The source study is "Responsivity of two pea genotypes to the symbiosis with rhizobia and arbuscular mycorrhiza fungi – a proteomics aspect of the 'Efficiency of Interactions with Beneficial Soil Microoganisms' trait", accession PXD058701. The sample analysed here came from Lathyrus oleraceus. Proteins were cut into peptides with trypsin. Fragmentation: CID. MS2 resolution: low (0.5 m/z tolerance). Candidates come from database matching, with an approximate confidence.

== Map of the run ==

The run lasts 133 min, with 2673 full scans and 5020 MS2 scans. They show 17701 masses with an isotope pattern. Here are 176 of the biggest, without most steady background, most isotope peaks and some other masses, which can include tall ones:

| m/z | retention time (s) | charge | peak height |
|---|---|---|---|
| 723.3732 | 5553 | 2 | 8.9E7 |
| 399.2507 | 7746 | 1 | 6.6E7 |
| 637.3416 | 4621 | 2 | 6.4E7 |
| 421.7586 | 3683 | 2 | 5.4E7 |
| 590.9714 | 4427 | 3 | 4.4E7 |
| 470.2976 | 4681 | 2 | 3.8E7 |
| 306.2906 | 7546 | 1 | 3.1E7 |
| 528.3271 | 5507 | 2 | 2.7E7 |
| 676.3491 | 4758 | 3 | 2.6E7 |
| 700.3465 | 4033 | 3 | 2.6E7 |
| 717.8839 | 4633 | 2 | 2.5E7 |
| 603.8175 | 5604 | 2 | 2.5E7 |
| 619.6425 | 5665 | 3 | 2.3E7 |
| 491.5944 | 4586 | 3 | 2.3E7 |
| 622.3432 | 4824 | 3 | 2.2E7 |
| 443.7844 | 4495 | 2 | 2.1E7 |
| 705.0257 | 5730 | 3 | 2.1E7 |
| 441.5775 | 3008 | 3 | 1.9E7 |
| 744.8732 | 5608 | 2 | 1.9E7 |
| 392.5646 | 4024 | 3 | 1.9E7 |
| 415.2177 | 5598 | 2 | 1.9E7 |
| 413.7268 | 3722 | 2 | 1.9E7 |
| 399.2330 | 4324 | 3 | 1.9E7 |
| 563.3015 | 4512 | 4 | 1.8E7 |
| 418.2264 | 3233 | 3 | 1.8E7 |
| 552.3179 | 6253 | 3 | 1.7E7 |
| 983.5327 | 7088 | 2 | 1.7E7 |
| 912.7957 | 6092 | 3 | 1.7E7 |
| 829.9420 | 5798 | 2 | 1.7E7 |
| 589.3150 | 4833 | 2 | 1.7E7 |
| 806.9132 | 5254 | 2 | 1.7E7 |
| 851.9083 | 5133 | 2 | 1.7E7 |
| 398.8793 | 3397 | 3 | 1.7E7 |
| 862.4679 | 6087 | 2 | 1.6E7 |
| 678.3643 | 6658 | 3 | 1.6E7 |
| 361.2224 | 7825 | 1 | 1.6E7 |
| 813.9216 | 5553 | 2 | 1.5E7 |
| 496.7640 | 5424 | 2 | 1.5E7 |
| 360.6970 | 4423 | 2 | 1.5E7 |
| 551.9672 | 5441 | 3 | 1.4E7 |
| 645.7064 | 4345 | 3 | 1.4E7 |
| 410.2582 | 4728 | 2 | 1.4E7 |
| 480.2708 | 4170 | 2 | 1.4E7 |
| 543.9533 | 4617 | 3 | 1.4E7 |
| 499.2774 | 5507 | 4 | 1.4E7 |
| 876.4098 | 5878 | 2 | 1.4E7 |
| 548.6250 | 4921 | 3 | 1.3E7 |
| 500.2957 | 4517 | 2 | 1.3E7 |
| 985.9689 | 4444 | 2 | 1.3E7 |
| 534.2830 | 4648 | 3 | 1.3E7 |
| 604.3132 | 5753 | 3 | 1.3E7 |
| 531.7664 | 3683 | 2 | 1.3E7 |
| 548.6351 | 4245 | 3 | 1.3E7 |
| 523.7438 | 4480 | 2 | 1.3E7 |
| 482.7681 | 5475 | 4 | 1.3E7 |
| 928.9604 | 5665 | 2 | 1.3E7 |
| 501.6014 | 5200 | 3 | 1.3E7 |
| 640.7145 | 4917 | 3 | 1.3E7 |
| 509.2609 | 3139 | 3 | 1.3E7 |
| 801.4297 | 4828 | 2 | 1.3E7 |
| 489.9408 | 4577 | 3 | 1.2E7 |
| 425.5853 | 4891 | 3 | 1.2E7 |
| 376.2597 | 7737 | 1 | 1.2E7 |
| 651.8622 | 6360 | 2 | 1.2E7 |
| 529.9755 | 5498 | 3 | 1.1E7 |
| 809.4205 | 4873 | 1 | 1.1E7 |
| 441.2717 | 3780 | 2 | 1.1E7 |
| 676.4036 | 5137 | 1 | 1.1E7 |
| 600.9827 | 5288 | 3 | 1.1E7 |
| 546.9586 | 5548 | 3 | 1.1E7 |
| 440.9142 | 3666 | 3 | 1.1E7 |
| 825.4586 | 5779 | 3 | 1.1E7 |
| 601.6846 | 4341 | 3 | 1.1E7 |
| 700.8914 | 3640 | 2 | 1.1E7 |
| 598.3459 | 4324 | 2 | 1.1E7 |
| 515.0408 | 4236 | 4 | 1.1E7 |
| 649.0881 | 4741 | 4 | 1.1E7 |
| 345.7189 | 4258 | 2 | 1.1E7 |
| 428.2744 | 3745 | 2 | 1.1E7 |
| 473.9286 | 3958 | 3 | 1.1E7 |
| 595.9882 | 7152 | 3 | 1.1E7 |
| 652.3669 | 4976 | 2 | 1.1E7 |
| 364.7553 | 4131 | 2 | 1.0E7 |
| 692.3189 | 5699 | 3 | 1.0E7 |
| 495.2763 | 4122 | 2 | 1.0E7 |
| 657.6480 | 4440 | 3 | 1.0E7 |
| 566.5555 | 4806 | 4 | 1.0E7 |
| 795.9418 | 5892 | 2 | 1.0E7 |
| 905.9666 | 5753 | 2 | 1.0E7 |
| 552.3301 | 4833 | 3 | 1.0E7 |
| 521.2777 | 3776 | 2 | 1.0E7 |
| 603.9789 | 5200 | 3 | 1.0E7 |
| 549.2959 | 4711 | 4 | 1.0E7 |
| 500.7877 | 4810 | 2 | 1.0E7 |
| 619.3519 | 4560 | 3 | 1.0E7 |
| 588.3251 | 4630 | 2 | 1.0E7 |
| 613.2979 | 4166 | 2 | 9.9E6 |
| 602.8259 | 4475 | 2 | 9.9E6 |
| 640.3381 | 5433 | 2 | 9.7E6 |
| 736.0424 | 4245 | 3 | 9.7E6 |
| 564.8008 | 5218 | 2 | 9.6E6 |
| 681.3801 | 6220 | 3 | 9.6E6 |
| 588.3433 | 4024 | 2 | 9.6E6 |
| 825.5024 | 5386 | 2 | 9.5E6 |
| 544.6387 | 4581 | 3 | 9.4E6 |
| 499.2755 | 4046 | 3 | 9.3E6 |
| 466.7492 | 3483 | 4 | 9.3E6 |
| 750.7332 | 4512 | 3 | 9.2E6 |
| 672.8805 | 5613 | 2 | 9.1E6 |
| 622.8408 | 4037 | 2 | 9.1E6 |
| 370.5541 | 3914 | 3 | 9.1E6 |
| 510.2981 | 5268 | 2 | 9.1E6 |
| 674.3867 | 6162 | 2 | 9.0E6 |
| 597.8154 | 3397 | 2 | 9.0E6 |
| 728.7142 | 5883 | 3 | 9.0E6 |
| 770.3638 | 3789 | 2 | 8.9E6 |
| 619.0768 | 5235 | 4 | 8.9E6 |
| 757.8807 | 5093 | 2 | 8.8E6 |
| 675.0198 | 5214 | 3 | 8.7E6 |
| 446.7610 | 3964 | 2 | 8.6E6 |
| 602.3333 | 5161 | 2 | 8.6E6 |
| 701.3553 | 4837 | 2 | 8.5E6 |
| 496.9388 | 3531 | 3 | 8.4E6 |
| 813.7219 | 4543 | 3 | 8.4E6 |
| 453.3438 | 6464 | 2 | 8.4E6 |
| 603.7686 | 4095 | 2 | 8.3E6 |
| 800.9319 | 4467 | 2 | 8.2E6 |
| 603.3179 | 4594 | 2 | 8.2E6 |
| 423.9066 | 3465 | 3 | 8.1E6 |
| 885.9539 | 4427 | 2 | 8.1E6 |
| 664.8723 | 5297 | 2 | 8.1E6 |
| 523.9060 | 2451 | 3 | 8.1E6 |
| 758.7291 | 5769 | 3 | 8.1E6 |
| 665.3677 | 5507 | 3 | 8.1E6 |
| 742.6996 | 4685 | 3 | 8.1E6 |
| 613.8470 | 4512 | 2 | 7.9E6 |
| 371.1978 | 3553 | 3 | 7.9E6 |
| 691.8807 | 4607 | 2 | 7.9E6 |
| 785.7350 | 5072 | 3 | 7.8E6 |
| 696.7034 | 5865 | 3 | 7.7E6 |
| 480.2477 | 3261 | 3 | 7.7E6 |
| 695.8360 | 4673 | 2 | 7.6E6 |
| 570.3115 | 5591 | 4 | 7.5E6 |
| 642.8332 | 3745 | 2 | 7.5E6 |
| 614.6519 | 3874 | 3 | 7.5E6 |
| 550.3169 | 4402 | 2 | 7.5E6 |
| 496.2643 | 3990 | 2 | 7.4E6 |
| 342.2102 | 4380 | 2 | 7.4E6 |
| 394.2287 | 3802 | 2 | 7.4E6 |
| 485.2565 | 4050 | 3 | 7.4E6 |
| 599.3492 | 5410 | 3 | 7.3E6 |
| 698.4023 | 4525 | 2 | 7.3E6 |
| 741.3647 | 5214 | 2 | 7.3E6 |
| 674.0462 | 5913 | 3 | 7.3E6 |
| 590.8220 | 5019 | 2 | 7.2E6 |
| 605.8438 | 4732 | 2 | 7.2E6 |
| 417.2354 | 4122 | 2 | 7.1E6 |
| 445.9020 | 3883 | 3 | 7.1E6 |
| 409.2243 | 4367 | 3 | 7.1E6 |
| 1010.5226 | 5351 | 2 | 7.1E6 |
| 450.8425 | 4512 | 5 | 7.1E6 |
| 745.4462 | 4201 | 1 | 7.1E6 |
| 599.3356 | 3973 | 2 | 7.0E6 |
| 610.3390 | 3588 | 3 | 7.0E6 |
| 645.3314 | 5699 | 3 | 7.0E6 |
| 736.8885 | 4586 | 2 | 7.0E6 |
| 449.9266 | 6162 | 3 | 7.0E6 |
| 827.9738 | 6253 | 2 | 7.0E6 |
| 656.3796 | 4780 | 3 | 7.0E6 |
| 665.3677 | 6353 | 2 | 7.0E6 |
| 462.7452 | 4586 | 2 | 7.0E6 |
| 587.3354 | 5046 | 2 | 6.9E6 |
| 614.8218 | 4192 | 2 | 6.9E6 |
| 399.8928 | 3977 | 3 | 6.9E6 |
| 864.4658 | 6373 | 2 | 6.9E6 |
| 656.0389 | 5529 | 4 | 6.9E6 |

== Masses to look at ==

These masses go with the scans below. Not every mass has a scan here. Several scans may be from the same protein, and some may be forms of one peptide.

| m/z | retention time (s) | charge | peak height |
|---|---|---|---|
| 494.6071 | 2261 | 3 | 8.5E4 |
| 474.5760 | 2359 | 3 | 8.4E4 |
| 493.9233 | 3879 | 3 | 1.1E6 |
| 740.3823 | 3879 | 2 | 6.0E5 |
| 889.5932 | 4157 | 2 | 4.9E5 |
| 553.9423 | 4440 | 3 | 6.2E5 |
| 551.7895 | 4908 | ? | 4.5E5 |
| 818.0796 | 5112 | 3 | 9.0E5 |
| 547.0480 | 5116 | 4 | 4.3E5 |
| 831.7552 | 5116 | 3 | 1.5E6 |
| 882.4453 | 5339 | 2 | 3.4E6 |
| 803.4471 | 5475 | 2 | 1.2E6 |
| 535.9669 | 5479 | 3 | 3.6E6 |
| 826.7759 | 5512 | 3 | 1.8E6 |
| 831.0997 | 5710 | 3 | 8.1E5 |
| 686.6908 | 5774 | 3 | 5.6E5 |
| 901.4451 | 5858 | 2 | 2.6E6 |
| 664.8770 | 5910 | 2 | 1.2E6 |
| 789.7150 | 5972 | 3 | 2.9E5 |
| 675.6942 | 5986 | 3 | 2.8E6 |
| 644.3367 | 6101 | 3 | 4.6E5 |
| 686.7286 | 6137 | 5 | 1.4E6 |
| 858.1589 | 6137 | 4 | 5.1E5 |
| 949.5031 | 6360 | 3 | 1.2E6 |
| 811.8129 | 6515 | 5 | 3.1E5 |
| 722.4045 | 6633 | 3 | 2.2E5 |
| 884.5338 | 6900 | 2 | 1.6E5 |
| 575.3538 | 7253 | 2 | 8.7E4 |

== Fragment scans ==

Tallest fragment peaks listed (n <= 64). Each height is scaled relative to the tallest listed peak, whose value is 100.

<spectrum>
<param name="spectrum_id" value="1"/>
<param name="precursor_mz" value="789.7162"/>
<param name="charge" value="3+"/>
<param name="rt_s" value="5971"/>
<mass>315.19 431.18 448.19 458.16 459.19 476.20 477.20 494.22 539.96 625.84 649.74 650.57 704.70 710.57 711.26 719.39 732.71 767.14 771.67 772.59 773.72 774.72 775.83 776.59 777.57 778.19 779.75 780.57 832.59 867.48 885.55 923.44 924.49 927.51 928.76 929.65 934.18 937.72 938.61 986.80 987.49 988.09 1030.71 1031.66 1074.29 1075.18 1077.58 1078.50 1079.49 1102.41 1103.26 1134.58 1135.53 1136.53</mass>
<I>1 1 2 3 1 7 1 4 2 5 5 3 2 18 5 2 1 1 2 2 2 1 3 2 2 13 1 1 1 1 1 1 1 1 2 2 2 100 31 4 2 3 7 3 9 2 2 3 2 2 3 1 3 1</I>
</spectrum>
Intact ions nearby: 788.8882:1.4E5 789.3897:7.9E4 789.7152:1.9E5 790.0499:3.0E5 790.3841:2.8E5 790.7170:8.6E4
Matches:
1) YGSSVPLLLMNSFNTHDDTQK, probability 90%
From: UTP--glucose-1-phosphate uridylyltransferase (KIW84_021447, A0A9D4Y9Y0)
Fragment matches: 476.20: b5-H2O+, 477.20: b5-H2O+ iso1, 494.22: b5+, 710.57: y12-H2O++ or y19-H2O+++, 719.39: y12++, 775.83: y13++, 937.72: y16++, 1030.71: y18++, 1074.29: y19++

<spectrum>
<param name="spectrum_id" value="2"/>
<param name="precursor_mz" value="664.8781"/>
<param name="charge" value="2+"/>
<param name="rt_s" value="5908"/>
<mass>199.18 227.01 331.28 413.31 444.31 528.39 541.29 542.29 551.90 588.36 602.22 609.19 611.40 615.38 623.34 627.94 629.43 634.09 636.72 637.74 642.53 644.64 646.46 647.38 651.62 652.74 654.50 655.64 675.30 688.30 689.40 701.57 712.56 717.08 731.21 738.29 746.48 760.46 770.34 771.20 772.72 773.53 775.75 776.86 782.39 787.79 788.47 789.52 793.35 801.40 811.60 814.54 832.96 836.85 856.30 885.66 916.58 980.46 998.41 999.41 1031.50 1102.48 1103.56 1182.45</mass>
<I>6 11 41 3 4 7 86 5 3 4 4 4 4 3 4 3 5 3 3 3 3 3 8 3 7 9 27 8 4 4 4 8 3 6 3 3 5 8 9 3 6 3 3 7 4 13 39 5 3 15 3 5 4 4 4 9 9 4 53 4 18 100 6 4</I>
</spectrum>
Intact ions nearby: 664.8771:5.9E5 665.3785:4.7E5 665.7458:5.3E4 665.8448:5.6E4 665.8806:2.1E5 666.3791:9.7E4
Matches:
1) LIADDFLPLPSK, probability 99%
From: UTP--glucose-1-phosphate uridylyltransferase (KIW84_021447, A0A9D4Y9Y0)
Fragment matches: 199.18: a2+, 227.01: b2+, 331.28: y3+, 413.31: b4+, 444.31: y4+, 528.39: b5+, 541.29: y5+, 542.29: y5+ iso1, 551.90: y10++, 654.50: y6+, 655.64: y6+ iso1, 675.30: b6+, 760.46: a7+, 770.34: b7-H2O+, 771.20: b7-H2O+ iso1, 788.47: b7+, 789.52: b7+ iso1, 801.40: y7+, 885.66: b8+, 916.58: y8+, 980.46: b9-H2O+, 998.41: b9+, 999.41: b9+ iso1, 1031.50: y9+, 1102.48: y10+, 1103.56: y10+ iso1

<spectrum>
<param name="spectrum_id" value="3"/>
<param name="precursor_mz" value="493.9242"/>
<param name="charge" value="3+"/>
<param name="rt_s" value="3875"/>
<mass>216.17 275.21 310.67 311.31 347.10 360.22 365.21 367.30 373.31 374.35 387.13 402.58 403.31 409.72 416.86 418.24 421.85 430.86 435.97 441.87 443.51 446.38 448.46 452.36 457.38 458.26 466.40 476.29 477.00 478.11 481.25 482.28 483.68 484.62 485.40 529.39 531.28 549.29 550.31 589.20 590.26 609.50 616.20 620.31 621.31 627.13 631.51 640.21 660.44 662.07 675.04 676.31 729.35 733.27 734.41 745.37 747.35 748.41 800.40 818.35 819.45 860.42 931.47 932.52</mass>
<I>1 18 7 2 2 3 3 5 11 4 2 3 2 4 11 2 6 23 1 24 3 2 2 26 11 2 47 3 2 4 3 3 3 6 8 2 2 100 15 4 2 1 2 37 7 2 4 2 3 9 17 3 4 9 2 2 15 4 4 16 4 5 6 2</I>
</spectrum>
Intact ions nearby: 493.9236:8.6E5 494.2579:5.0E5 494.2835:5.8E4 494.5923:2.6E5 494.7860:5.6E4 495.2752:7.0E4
Matches:
1) MSKEISALAPSSMK, probability 99%
From: a variant or close relative of Actin-1 (P30164)
Fragment matches: 275.21: y5++, 310.67: y6++, 365.21: y3+, 367.30: y7++, 430.86: b8++, 452.36: y4+, 457.38: b9-H2O++, 466.40: b9++, 476.29: b4+, 531.28: y5-H2O+, 549.29: y5+, 550.31: y5+ iso1, 589.20: b5+, 590.26: b5+ iso1, 620.31: y6+, 621.31: y6+ iso1, 631.51: y12++, 675.04: y13++, 676.31: b6+, 729.35: b7-H2O+, 733.27: y7+, 734.41: y7+ iso1, 747.35: b7+, 748.41: b7+ iso1, 860.42: b8+, 931.47: b9+, 932.52: b9+ iso1

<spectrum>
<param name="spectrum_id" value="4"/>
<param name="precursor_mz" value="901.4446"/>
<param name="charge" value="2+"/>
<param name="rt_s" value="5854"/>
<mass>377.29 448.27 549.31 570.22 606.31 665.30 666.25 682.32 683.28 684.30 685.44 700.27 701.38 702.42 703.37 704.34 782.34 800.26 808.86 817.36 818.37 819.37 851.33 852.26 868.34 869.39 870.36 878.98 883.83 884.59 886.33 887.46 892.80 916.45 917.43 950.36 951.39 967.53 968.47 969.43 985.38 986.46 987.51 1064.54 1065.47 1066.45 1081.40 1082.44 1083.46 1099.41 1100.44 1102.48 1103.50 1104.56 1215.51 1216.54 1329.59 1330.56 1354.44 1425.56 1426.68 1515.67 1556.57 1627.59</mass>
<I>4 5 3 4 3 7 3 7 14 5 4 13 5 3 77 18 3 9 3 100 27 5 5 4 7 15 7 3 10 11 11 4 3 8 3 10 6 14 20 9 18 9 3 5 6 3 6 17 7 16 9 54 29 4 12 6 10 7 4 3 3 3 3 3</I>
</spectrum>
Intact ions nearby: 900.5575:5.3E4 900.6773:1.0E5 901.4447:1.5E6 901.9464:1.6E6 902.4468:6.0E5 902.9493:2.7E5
Matches:
1) GQTWNLWVNPGTAMAR, probability 99%
From: Uncharacterized protein (KIW84_025320, A0A9D4YLJ7)
Fragment matches: 448.27: y4+, 549.31: y5+, 570.22: b5-NH3+, 606.31: y6+, 665.30: y12++, 682.32: b6-H2O+, 683.28: b6-NH3+, 684.30: b6-NH3+ iso1, 700.27: b6+, 701.38: b6+ iso1, 703.37: y7+, 704.34: y7+ iso1, 800.26: y8-NH3+, 808.86: y14++, 817.36: y8+, 818.37: y8+ iso1, 868.34: b7-H2O+, 869.39: b7-NH3+, 870.36: b7-NH3+ iso1, 886.33: b7+, 887.46: b7+ iso1, 916.45: y9+, 917.43: y9+ iso1, 967.53: b8-H2O+, 968.47: b8-NH3+, 969.43: b8-NH3+ iso1, 985.38: b8+, 986.46: b8+ iso1, 1081.40: b9-H2O+, 1082.44: b9-NH3+, 1083.46: b9-NH3+ iso1, 1099.41: b9+, 1100.44: b9+ iso1, 1102.48: y10+, 1103.50: y10+ iso1, 1215.51: y11+, 1216.54: y11+ iso1, 1329.59: y12+, 1330.56: y12+ iso1, 1354.44: b12+, 1425.56: b13+, 1426.68: b13+ iso1, 1515.67: y13+, 1556.57: b14+, 1627.59: b15+

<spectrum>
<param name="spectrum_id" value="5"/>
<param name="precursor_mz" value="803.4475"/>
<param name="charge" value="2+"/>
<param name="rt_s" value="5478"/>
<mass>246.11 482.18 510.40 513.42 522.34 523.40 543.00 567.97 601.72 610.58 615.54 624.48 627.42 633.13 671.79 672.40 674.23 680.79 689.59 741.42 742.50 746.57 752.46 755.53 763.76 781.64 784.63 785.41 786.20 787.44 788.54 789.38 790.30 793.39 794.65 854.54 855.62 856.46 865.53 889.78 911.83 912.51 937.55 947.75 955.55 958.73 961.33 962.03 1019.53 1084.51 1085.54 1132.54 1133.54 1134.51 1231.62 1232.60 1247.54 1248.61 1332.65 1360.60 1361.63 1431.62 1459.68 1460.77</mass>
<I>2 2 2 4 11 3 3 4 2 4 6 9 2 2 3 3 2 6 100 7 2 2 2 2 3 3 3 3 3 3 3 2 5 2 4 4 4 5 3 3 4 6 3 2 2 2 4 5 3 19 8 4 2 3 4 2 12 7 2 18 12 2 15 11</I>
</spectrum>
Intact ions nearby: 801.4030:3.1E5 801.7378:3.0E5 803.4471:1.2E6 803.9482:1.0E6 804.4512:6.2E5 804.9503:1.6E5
Matches:
1) LDLAGRDLTEYLVK, probability 99%
From: a variant or close relative of Actin-1 (P30164)
Fragment matches: 246.11: y2+, 522.34: y4+, 523.40: y4+ iso1, 689.59: y12++, 741.42: b7+, 742.50: b7+ iso1, 752.46: y6+, 854.54: b8+, 865.53: y7+, 937.55: b9-H2O+, 955.55: b9+, 1084.51: b10+, 1085.54: b10+ iso1, 1247.54: b11+, 1248.61: b11+ iso1, 1332.65: a12+, 1360.60: b12+, 1361.63: b12+ iso1, 1459.68: b13+, 1460.77: b13+ iso1

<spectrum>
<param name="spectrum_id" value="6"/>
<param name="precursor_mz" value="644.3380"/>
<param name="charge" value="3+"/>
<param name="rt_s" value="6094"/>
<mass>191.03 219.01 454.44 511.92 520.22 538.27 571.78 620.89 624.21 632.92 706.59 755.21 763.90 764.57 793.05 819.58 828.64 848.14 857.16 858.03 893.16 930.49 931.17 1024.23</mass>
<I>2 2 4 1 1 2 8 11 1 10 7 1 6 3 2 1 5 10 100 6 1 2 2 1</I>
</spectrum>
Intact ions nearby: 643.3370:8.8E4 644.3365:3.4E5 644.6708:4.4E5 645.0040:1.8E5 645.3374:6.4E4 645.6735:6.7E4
Matches:
1) AFGEDFLEDKLKPFFK, probability 99%
From: Protein disulfide-isomerase (KIW84_057702, A0A9D4X3V5)
Fragment matches: 191.03: a2+, 219.01: b2+, 454.44: y7++, 538.27: y4+, 571.78: y14+++, 620.89: y15+++, 632.92: y10++, 706.59: y11++, 763.90: y12++, 828.64: y13++, 848.14: y14-H2O++, 857.16: y14++

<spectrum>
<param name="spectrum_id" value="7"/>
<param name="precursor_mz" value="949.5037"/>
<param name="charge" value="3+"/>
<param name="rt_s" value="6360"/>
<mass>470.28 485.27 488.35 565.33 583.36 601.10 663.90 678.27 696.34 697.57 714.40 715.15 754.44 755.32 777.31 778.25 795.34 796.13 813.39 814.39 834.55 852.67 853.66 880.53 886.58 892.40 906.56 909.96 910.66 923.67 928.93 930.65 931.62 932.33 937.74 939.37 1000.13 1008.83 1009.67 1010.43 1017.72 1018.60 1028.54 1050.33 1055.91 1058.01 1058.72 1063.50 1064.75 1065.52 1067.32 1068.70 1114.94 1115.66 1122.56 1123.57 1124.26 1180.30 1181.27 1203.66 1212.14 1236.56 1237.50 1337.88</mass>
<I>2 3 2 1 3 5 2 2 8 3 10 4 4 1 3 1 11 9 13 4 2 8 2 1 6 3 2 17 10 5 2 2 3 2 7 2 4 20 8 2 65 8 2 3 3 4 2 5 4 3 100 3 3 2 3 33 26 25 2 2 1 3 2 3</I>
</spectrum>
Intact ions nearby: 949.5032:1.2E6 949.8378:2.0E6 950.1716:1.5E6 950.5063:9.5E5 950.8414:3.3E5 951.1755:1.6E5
Matches:
1) ATSDLLLVQSDLYTLEDGSVIRNPAR, probability 90%
From: UTP--glucose-1-phosphate uridylyltransferase (KIW84_021447, A0A9D4Y9Y0)
Fragment matches: 485.27: y9++, 488.35: b5+, 696.34: b7-H2O+, 714.40: b7+ or y13++, 795.34: b8-H2O+, 813.39: b8+, 814.39: b8+ iso1, 852.67: y15++, 909.96: y16++, 939.37: b17++, 1008.83: y18-H2O++ or y18-NH3++, 1017.72: y18++, 1028.54: b10+, 1067.32: y19++, 1123.57: y20++, 1180.30: y21++, 1236.56: y22++, 1337.88: y24++

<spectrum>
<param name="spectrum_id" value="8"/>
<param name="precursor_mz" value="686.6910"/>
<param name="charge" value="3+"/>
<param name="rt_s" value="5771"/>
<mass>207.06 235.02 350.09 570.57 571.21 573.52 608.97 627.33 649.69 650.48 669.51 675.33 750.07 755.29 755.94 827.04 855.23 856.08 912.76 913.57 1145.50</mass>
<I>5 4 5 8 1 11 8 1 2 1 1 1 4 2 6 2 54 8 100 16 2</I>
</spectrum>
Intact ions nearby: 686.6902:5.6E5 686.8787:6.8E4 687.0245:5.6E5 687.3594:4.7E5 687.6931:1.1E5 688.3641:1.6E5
Matches:
1) SFDPITVEADRTVVAFYK, probability 90%
From: Protein disulfide-isomerase (KIW84_057702, A0A9D4X3V5)
Fragment matches: 207.06: a2+, 235.02: b2+, 350.09: b3+, 570.57: y15+++, 608.97: y16+++, 627.33: y5+, 750.07: y13++, 855.23: y15++, 912.76: y16++

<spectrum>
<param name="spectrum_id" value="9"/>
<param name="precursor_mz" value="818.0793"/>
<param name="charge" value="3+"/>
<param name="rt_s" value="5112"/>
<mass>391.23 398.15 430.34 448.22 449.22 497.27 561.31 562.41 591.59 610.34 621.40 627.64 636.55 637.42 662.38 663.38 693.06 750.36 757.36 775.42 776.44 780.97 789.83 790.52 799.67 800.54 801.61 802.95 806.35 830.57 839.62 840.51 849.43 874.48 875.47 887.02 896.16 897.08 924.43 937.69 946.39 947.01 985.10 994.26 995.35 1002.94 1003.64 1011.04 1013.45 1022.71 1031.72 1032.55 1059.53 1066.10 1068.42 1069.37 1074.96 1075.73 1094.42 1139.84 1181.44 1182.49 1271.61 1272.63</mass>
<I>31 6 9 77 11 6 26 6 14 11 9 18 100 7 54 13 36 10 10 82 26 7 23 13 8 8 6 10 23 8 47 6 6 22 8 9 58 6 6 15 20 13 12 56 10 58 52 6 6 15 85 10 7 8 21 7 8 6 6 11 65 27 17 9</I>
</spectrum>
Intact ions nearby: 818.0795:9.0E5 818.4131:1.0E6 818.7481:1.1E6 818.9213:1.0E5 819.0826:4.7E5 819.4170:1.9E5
Matches:
1) SSSAVEKSYELPDGQVITIGSER, probability 99%
From: a variant or close relative of Actin-1 (P30164)
Fragment matches: 391.23: y3+, 448.22: y4+, 449.22: y4+ iso1, 561.31: y5+, 562.41: y5+ iso1, 591.59: b11++, 636.55: y12++, 662.38: y6+, 663.38: y6+ iso1, 693.06: y13++, 757.36: y14++ or y7-H2O+, 775.42: y7+, 780.97: b15-H2O++, 789.83: b15++, 839.62: b16++, 874.48: y8+, 875.47: y8+ iso1, 887.02: b17-H2O++, 896.16: b17++, 937.69: b18-H2O++ or y17-H2O++, 946.39: b18++ or y17++, 1002.94: b19++, 1011.04: y18++, 1022.71: b20-H2O++, 1031.72: b20++, 1059.53: y10+, 1066.10: b21-H2O++, 1068.42: b10+, 1069.37: b10+ iso1, 1074.96: b21++, 1139.84: y21++ or b22++, 1181.44: b11+, 1182.49: b11+ iso1, 1271.61: y12+, 1272.63: y12+ iso1

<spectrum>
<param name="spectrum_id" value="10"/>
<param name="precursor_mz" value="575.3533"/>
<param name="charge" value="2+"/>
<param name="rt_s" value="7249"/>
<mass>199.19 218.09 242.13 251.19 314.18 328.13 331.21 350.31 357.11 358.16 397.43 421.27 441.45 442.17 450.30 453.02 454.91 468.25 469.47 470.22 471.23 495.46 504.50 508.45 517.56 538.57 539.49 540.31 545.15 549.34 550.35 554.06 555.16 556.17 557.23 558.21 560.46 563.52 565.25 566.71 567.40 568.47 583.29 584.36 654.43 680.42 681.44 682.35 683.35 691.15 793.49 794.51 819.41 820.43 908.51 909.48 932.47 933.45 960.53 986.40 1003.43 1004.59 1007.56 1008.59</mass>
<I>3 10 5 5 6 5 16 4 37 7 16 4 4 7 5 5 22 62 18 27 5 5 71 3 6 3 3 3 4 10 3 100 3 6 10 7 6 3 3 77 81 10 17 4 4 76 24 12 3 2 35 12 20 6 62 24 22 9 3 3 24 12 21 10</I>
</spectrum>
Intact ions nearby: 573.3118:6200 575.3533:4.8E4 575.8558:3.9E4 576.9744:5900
Matches:
1) LGGELLGLLHK, probability 98%
From: Ornithine aminotransferase (OAT, B1A0U3)
Fragment matches: 357.11: b4+, 358.16: b4+ iso1, 397.43: y7++, 470.22: b5+, 471.23: b5+ iso1, 549.34: y5-H2O+, 565.25: b6-H2O+, 566.71: prec-H2O++, 567.40: y5+, 568.47: y5+ iso1, 583.29: b6+, 584.36: b6+ iso1, 680.42: y6+, 681.44: y6+ iso1, 793.49: y7+, 794.51: y7+ iso1, 1003.43: b10+, 1004.59: b10+ iso1

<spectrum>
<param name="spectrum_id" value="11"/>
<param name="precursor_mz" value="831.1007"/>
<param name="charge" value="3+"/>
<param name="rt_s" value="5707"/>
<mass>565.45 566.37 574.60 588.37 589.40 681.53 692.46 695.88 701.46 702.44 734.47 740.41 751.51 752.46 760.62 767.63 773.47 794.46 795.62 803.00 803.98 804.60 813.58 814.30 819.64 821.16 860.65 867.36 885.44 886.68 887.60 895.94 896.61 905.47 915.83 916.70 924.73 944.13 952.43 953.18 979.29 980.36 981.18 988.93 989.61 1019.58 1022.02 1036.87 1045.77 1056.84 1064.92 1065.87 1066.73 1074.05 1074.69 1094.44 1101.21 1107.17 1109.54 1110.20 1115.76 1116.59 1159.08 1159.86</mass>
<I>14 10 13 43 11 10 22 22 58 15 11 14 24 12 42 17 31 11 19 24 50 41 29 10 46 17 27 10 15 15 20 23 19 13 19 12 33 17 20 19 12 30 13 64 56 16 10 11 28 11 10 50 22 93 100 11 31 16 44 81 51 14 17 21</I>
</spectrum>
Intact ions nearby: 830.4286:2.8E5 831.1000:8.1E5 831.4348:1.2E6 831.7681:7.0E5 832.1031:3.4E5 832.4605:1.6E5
Matches:
1) SSVAGLEQISENEKNGFINLVSR, probability 99%
From: UTP--glucose-1-phosphate uridylyltransferase (KIW84_021447, A0A9D4Y9Y0)
Fragment matches: 588.37: y5+, 589.40: y5+ iso1, 695.88: y12++, 701.46: y6+, 702.44: y6+ iso1, 760.62: y13++, 773.47: y21+++, 803.98: y14++, 860.65: y15++, 885.44: b9+, 895.94: b17++, 905.47: y8+, 924.73: y16++, 952.43: b18++, 988.93: y17++, 1019.58: y9+, 1045.77: y18++, 1074.05: y19++, 1109.54: y20++, 1115.76: b21++, 1159.08: y21++ or b22++

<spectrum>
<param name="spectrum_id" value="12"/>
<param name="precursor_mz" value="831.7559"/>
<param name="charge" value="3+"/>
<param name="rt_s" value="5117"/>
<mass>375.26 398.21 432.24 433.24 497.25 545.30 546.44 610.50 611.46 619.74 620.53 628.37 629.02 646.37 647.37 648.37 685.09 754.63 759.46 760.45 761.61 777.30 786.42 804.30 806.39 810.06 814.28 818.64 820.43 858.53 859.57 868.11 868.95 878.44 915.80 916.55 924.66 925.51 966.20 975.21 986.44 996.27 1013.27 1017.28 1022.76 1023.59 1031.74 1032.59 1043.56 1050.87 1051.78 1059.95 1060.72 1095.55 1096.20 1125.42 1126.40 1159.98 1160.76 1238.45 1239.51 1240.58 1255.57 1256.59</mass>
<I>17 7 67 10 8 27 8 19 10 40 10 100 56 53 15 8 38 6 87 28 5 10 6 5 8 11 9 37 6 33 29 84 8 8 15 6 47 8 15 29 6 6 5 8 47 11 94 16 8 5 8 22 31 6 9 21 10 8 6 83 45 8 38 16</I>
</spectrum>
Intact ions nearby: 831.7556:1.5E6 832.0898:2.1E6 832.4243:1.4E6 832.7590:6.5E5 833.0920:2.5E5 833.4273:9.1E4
Matches:
1) SSSSIEKNYELPDGQVITIGAER, probability 99%
From: Actin-1 (P30164)
Fragment matches: 375.26: y3+, 432.24: y4+, 433.24: y4+ iso1, 545.30: y5+, 546.44: y5+ iso1, 619.74: b11++, 628.37: y12++, 646.37: y6+, 647.37: y6+ iso1, 685.09: y13++, 754.63: b14++, 759.46: y7+, 760.45: y7+ iso1, 818.64: b15++, 858.53: y8+, 868.11: b16++, 924.66: b17++, 966.20: b18-H2O++, 975.21: b18++, 986.44: y9+, 1022.76: b19-H2O++, 1031.74: b19++, 1043.56: y10+, 1059.95: b20++, 1095.55: b21++, 1125.42: b10+, 1126.40: b10+ iso1, 1255.57: y12+, 1256.59: y12+ iso1

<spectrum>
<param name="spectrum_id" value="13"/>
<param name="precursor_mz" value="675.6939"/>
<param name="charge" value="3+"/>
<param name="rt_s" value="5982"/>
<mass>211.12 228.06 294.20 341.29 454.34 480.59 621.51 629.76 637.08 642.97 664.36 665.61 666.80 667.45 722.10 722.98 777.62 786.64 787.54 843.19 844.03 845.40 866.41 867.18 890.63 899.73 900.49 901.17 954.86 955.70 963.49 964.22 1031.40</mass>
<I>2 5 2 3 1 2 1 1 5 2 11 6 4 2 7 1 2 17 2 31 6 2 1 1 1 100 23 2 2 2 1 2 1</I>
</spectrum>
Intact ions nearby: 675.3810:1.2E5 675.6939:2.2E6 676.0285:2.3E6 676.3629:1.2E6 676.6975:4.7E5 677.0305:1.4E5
Matches:
1) VQLLEIAQVADEHVGEFK, probability 99%
From: UTP--glucose-1-phosphate uridylyltransferase (KIW84_021447, A0A9D4Y9Y0)
Fragment matches: 228.06: b2+, 341.29: b3+, 665.61: y12++, 722.10: y13++, 786.64: y14++, 843.19: y15++, 899.73: y16++

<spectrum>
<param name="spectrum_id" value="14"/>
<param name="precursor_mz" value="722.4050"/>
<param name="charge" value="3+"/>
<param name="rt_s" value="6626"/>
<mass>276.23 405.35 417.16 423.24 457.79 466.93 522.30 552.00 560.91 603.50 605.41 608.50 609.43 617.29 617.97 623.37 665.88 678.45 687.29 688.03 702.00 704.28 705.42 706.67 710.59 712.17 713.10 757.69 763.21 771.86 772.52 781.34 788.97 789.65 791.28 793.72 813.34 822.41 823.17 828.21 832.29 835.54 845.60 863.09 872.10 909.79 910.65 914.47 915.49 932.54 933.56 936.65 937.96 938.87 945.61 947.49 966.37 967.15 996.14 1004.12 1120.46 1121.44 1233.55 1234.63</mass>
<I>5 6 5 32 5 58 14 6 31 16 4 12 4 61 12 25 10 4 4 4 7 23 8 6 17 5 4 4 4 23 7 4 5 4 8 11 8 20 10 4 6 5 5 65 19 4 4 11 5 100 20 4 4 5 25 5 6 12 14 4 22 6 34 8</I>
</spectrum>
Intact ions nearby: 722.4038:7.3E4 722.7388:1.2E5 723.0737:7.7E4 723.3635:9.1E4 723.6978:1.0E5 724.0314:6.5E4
Matches:
1) SAIADFVSSNKLPLVTVFTR, probability 99%
From: Protein disulfide-isomerase (KIW84_057702, A0A9D4X3V5)
Fragment matches: 276.23: y2+, 423.24: y3+, 466.93: y8++, 522.30: y4+, 560.91: b11++, 608.50: b12-H2O++ or y16+++, 617.29: b12++, 623.37: y5+, 665.88: b13++, 704.28: b7+, 771.86: b15++ or y14-H2O++, 791.28: b8+, 822.41: b16++, 835.54: y7+, 863.09: b17-H2O++, 872.10: b17++, 914.47: y8-H2O+, 932.54: y8+, 933.56: y8+ iso1, 945.61: b18++, 947.49: y17++, 996.14: b19++, 1004.12: y18++, 1120.46: b11+, 1121.44: b11+ iso1, 1233.55: b12+, 1234.63: b12+ iso1

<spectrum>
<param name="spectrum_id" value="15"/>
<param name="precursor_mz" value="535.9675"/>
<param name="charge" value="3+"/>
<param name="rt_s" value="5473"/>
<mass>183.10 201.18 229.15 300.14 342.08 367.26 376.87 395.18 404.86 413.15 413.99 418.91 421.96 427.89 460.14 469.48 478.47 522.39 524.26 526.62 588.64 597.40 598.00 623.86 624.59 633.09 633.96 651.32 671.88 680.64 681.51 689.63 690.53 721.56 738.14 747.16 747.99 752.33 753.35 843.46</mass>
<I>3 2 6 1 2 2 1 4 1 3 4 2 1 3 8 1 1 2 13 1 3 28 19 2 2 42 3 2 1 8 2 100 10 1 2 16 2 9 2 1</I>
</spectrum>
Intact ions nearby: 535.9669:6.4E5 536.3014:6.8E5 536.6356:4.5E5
Matches:
1) LDLAGRDLTEYLVK, probability 99%
From: a variant or close relative of Actin-1 (P30164)
Fragment matches: 342.08: b3+, 395.18: b4-H2O+, 413.15: b4+, 427.89: b8++, 597.40: y10++, 633.09: y11++, 651.32: y5+, 680.64: b12++ or y12-H2O++, 689.63: y12++, 747.16: y13++, 752.33: y6+, 753.35: y6+ iso1

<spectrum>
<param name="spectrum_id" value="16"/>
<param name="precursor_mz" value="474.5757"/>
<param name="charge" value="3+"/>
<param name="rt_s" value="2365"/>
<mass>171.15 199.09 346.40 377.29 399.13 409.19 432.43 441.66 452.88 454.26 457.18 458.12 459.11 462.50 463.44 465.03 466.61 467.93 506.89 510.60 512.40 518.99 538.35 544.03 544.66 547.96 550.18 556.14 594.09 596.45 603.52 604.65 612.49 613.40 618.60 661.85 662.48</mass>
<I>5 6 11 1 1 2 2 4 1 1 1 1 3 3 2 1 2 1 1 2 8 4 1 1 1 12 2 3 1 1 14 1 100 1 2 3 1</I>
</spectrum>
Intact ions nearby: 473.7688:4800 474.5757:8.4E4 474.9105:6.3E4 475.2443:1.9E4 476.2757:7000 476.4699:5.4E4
Matches:
1) VVLPIENYM[Oxidation]DGR, probability 40%
From: Prephenate dehydratase domain-containing protein (KIW84_040176, A0A9D4X6U6), if the peptide is right
Fragment matches: 171.15: a2+, 199.09: b2+, 441.66: y7-H2O++, 556.14: y9++, 603.52: y10-H2O++, 612.49: y10++, 661.85: y11++

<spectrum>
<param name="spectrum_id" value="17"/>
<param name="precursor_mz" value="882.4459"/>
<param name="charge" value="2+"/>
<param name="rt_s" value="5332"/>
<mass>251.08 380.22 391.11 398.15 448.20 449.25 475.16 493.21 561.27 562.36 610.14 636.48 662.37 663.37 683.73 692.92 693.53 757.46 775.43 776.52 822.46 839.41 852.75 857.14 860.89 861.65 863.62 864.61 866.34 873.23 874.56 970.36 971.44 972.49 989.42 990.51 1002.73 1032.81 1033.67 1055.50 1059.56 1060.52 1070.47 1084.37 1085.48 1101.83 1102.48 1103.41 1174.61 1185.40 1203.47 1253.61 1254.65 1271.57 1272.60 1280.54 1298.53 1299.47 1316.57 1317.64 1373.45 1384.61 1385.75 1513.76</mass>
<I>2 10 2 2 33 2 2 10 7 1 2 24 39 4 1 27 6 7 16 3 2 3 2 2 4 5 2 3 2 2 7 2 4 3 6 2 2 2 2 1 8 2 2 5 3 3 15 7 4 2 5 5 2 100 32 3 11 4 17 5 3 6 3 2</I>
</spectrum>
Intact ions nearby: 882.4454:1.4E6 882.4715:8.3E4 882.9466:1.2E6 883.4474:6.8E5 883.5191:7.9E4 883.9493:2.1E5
Compared with scan 9, the neutral mass is about 688.34 Da lighter. The peaks in common include scan 9's y5+, y6+, y7+, y8+, y10+, y12+, y12++ and y13++. Moved by the same mass: that scan's b10+ to 380.22 (b3+ here), b11+ to 493.21 (b4+ here).
Matches:
1) SYELPDGQVITIGSER, probability 99%
From: a variant or close relative of Actin-1 (P30164)
Fragment matches: 251.08: b2+, 380.22: b3+, 391.11: y3+, 448.20: y4+, 449.25: y4+ iso1, 475.16: b4-H2O+, 493.21: b4+, 561.27: y5+, 636.48: y12++, 662.37: y6+, 663.37: y6+ iso1, 692.92: y13++, 775.43: y7+, 776.52: y7+ iso1, 874.56: y8+, 971.44: b9-H2O+, 989.42: b9+, 990.51: b9+ iso1, 1059.56: y10+, 1060.52: y10+ iso1, 1084.37: b10-H2O+, 1102.48: b10+, 1103.41: b10+ iso1, 1174.61: y11+, 1203.47: b11+, 1253.61: y12-H2O+, 1271.57: y12+, 1272.60: y12+ iso1, 1298.53: b12-H2O+, 1299.47: b12-H2O+ iso1, 1316.57: b12+, 1317.64: b12+ iso1, 1384.61: y13+, 1385.75: y13+ iso1

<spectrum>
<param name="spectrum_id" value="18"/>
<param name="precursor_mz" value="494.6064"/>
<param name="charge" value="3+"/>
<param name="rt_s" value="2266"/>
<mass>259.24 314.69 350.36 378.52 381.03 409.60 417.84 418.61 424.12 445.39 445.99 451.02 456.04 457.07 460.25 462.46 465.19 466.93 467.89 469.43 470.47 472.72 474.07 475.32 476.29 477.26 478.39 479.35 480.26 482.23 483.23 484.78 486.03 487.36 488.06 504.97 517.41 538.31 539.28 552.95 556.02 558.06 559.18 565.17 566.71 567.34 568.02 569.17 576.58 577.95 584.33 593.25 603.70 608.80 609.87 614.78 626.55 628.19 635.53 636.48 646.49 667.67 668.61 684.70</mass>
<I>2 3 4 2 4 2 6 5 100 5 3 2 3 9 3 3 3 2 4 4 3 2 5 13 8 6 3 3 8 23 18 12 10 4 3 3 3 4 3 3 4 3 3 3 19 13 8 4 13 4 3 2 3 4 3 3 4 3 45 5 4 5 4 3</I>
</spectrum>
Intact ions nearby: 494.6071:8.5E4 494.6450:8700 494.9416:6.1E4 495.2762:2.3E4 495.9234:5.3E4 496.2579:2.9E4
Matches:
1) IVHGGEKDETKLR, probability 99%
From: Aldehyde dehydrogenase (KIW84_061168, A0A9D4W1M7)
Fragment matches: 424.12: y11+++, 457.07: y12+++, 517.41: y4+, 566.71: y10++, 593.25: b6+, 635.53: y11++

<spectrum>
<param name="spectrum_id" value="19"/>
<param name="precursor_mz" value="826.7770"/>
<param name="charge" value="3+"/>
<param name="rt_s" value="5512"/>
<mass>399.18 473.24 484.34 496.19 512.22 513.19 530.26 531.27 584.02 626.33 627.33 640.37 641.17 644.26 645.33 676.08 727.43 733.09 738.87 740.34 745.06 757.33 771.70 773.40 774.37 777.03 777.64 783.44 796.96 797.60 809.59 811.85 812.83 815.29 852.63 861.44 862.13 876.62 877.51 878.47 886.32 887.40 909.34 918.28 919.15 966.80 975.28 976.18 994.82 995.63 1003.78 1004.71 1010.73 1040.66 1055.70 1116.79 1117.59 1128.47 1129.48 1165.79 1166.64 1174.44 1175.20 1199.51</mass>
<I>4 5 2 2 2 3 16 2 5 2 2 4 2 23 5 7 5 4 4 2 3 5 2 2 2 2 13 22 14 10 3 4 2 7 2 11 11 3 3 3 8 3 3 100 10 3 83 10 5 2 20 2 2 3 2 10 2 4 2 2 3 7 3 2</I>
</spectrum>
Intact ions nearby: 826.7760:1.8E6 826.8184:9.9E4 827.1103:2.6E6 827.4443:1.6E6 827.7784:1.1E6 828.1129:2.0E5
Matches:
1) SGVKLEIPDGAVIANKEINGPEDL, probability 99%
From: UTP--glucose-1-phosphate uridylyltransferase (KIW84_021447, A0A9D4Y9Y0)
Fragment matches: 473.24: y4+, 512.22: y5-H2O+, 530.26: y5+, 531.27: y5+ iso1, 626.33: y6-H2O+, 640.37: b13++, 644.26: y6+, 645.33: y6+ iso1, 727.43: b7+, 757.33: y7+, 783.44: b23+++, 796.96: b16++, 861.44: b17++, 886.32: y8+, 887.40: y8+ iso1, 918.28: b18++, 975.28: b19++, 1003.78: b20++, 1116.79: b22++, 1128.47: y10+, 1129.48: y10+ iso1, 1166.64: b12+, 1199.51: y11+

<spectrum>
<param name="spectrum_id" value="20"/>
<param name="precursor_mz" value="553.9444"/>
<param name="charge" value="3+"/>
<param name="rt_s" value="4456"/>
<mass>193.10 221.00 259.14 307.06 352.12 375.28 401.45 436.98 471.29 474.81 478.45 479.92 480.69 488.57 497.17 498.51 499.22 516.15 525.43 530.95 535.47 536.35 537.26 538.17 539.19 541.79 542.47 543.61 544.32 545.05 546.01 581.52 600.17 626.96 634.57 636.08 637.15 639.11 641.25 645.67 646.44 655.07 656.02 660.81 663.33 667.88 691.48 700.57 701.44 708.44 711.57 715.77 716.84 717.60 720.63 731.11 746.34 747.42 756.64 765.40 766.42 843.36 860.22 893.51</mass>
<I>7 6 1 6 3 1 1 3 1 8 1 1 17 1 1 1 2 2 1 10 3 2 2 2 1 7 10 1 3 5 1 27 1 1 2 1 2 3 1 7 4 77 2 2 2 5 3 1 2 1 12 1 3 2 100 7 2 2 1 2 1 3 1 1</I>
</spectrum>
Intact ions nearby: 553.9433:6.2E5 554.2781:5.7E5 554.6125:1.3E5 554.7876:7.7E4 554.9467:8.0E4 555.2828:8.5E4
Matches:
1) GYMFTTSAEREIVR, probability 99%
From: Actin-1 (P30164)
Fragment matches: 193.10: a2+, 221.00: b2+, 352.12: b3+, 480.69: y8++ or y12+++, 499.22: b4+, 516.15: y4+, 530.95: y9++, 581.52: y10++, 655.07: y11++, 701.44: b6+, 711.57: y12-H2O++, 720.63: y12++

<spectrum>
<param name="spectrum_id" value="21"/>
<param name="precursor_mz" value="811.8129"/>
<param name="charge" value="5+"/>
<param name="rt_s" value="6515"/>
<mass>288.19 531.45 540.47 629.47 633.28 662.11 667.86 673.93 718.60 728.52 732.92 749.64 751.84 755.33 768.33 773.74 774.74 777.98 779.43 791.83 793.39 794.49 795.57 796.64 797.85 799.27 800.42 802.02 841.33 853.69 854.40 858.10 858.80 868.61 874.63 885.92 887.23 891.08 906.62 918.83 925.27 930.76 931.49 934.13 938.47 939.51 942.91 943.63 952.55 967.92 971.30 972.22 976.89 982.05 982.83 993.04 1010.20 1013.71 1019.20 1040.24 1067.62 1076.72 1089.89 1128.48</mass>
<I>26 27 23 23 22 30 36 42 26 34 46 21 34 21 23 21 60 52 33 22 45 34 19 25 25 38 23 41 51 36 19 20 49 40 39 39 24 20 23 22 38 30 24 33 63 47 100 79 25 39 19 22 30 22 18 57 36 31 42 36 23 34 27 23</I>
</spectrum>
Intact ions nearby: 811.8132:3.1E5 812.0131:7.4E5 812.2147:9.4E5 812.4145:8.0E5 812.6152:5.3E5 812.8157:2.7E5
Matches:
1) GILTLKYPIEHGIVSNWDDMEKIWHHTFYNELR, probability 99%
From: Actin-1 (P30164)
Fragment matches: 288.19: y2+, 531.45: y4+, 540.47: y8++, 633.28: b11++, 662.11: b12++, 718.60: b13++, 841.33: y6+, 868.61: b16++, 887.23: y13++, 952.55: y14++ or b17-H2O++, 993.04: b25+++, 1010.20: y15++ or b18-H2O++, 1019.20: b18++, 1067.62: y16++ or b19-H2O++, 1076.72: b19++, 1089.89: y26+++, 1128.48: b10+

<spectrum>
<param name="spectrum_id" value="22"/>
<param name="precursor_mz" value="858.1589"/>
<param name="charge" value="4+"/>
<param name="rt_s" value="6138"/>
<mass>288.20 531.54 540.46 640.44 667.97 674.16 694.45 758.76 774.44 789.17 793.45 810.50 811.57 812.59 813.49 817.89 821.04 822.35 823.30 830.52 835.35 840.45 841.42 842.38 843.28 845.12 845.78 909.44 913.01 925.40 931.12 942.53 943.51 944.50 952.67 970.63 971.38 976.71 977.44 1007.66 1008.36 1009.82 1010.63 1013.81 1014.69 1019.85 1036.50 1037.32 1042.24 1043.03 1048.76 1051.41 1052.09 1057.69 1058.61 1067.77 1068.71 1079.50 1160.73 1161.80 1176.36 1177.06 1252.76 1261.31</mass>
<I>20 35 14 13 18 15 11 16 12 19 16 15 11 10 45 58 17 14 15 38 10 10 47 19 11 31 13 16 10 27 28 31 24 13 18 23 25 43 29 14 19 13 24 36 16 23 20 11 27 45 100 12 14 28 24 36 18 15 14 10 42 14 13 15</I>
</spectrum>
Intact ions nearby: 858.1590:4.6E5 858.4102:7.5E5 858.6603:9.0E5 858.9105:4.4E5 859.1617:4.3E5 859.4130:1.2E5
Relative to scan 21, this peptide measures about 625.42 Da lighter. The peaks in common include scan 21's y2+, y4+, y6+ and y8++.
Matches:
1) YPIEHGIVSNWDDMEKIWHHTFYNELR, probability 99%
From: Actin-1 (P30164)
Fragment matches: 288.20: y2+, 531.54: y4+, 540.46: y8++, 640.44: b5+, 694.45: y5+, 810.50: b7+, 830.52: b20+++, 841.42: y6+, 842.38: y6+ iso1, 909.44: b8+, 913.01: b22+++, 931.12: y22+++, 942.53: y7+, 952.67: y14++, 976.71: y23+++, 1067.77: y16++, 1079.50: y8+, 1160.73: y17++, 1176.36: b19++, 1261.31: y19++

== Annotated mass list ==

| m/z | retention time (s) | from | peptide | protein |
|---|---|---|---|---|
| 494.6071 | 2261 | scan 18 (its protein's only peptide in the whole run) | IVHGGEKDETKLR | Aldehyde dehydrogenase (A0A9D4W1M7) (rests on one peptide) |
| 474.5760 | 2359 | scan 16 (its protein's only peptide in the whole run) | VVLPIENYM[Oxidation]DGR (only a guess) | Prephenate dehydratase domain-containing protein (A0A9D4X6U6), if the peptide is right (rests on one peptide) |
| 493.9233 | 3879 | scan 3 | MSKEISALAPSSMK | a variant or close relative of Actin-1 (P30164) |
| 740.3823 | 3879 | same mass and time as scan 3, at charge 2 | MSKEISALAPSSMK | a variant or close relative of Actin-1 (P30164) |
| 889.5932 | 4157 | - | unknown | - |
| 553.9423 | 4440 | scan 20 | GYMFTTSAEREIVR | Actin-1 (P30164) |
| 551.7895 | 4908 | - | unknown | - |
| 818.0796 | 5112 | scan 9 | SSSAVEKSYELPDGQVITIGSER | a variant or close relative of Actin-1 (P30164) |
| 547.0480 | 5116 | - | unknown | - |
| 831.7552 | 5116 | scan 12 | SSSSIEKNYELPDGQVITIGAER | Actin-1 (P30164) |
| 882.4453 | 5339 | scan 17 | SYELPDGQVITIGSER | a variant or close relative of Actin-1 (P30164) |
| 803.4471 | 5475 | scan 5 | LDLAGRDLTEYLVK | a variant or close relative of Actin-1 (P30164) |
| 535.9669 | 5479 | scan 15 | LDLAGRDLTEYLVK | a variant or close relative of Actin-1 (P30164) |
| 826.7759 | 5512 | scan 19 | SGVKLEIPDGAVIANKEINGPEDL | UTP--glucose-1-phosphate uridylyltransferase (A0A9D4Y9Y0) |
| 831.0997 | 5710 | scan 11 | SSVAGLEQISENEKNGFINLVSR | UTP--glucose-1-phosphate uridylyltransferase (A0A9D4Y9Y0) |
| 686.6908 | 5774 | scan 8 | SFDPITVEADRTVVAFYK | Protein disulfide-isomerase (A0A9D4X3V5) |
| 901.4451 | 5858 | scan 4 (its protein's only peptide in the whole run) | GQTWNLWVNPGTAMAR | Uncharacterized protein (A0A9D4YLJ7) (rests on one peptide) |
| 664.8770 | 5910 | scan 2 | LIADDFLPLPSK | UTP--glucose-1-phosphate uridylyltransferase (A0A9D4Y9Y0) |
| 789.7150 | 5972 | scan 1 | YGSSVPLLLMNSFNTHDDTQK | UTP--glucose-1-phosphate uridylyltransferase (A0A9D4Y9Y0) |
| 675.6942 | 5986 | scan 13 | VQLLEIAQVADEHVGEFK | UTP--glucose-1-phosphate uridylyltransferase (A0A9D4Y9Y0) |
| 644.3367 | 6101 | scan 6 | AFGEDFLEDKLKPFFK | Protein disulfide-isomerase (A0A9D4X3V5) |
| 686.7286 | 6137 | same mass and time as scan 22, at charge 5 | YPIEHGIVSNWDDMEKIWHHTFYNELR | Actin-1 (P30164) |
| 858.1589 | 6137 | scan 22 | YPIEHGIVSNWDDMEKIWHHTFYNELR | Actin-1 (P30164) |
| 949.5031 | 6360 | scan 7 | ATSDLLLVQSDLYTLEDGSVIRNPAR | UTP--glucose-1-phosphate uridylyltransferase (A0A9D4Y9Y0) |
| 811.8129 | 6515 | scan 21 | GILTLKYPIEHGIVSNWDDMEKIWHHTFYNELR | Actin-1 (P30164) |
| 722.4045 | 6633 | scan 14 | SAIADFVSSNKLPLVTVFTR | Protein disulfide-isomerase (A0A9D4X3V5) |
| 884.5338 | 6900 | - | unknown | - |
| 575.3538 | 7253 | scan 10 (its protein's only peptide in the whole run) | LGGELLGLLHK | OAT (rests on one peptide) |

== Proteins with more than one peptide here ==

- Scans 1, 2, 7, 11, 13 and 19: 6 peptides of UTP--glucose-1-phosphate uridylyltransferase (KIW84_021447, A0A9D4Y9Y0). These scans cover residues 15-37, 127-147, 170-181, 269-286, 363-388 and 448-471 of its 471 residues.
- Scans 3, 5, 9, 12, 15, 17, 20, 21 and 22: 8 peptides of Actin-1 (P30164) or of its close relatives.
- Scans 6, 8 and 14: 3 peptides of Protein disulfide-isomerase (KIW84_057702, A0A9D4X3V5). These scans cover residues 277-296, 392-407 and 502-519 of its 568 residues.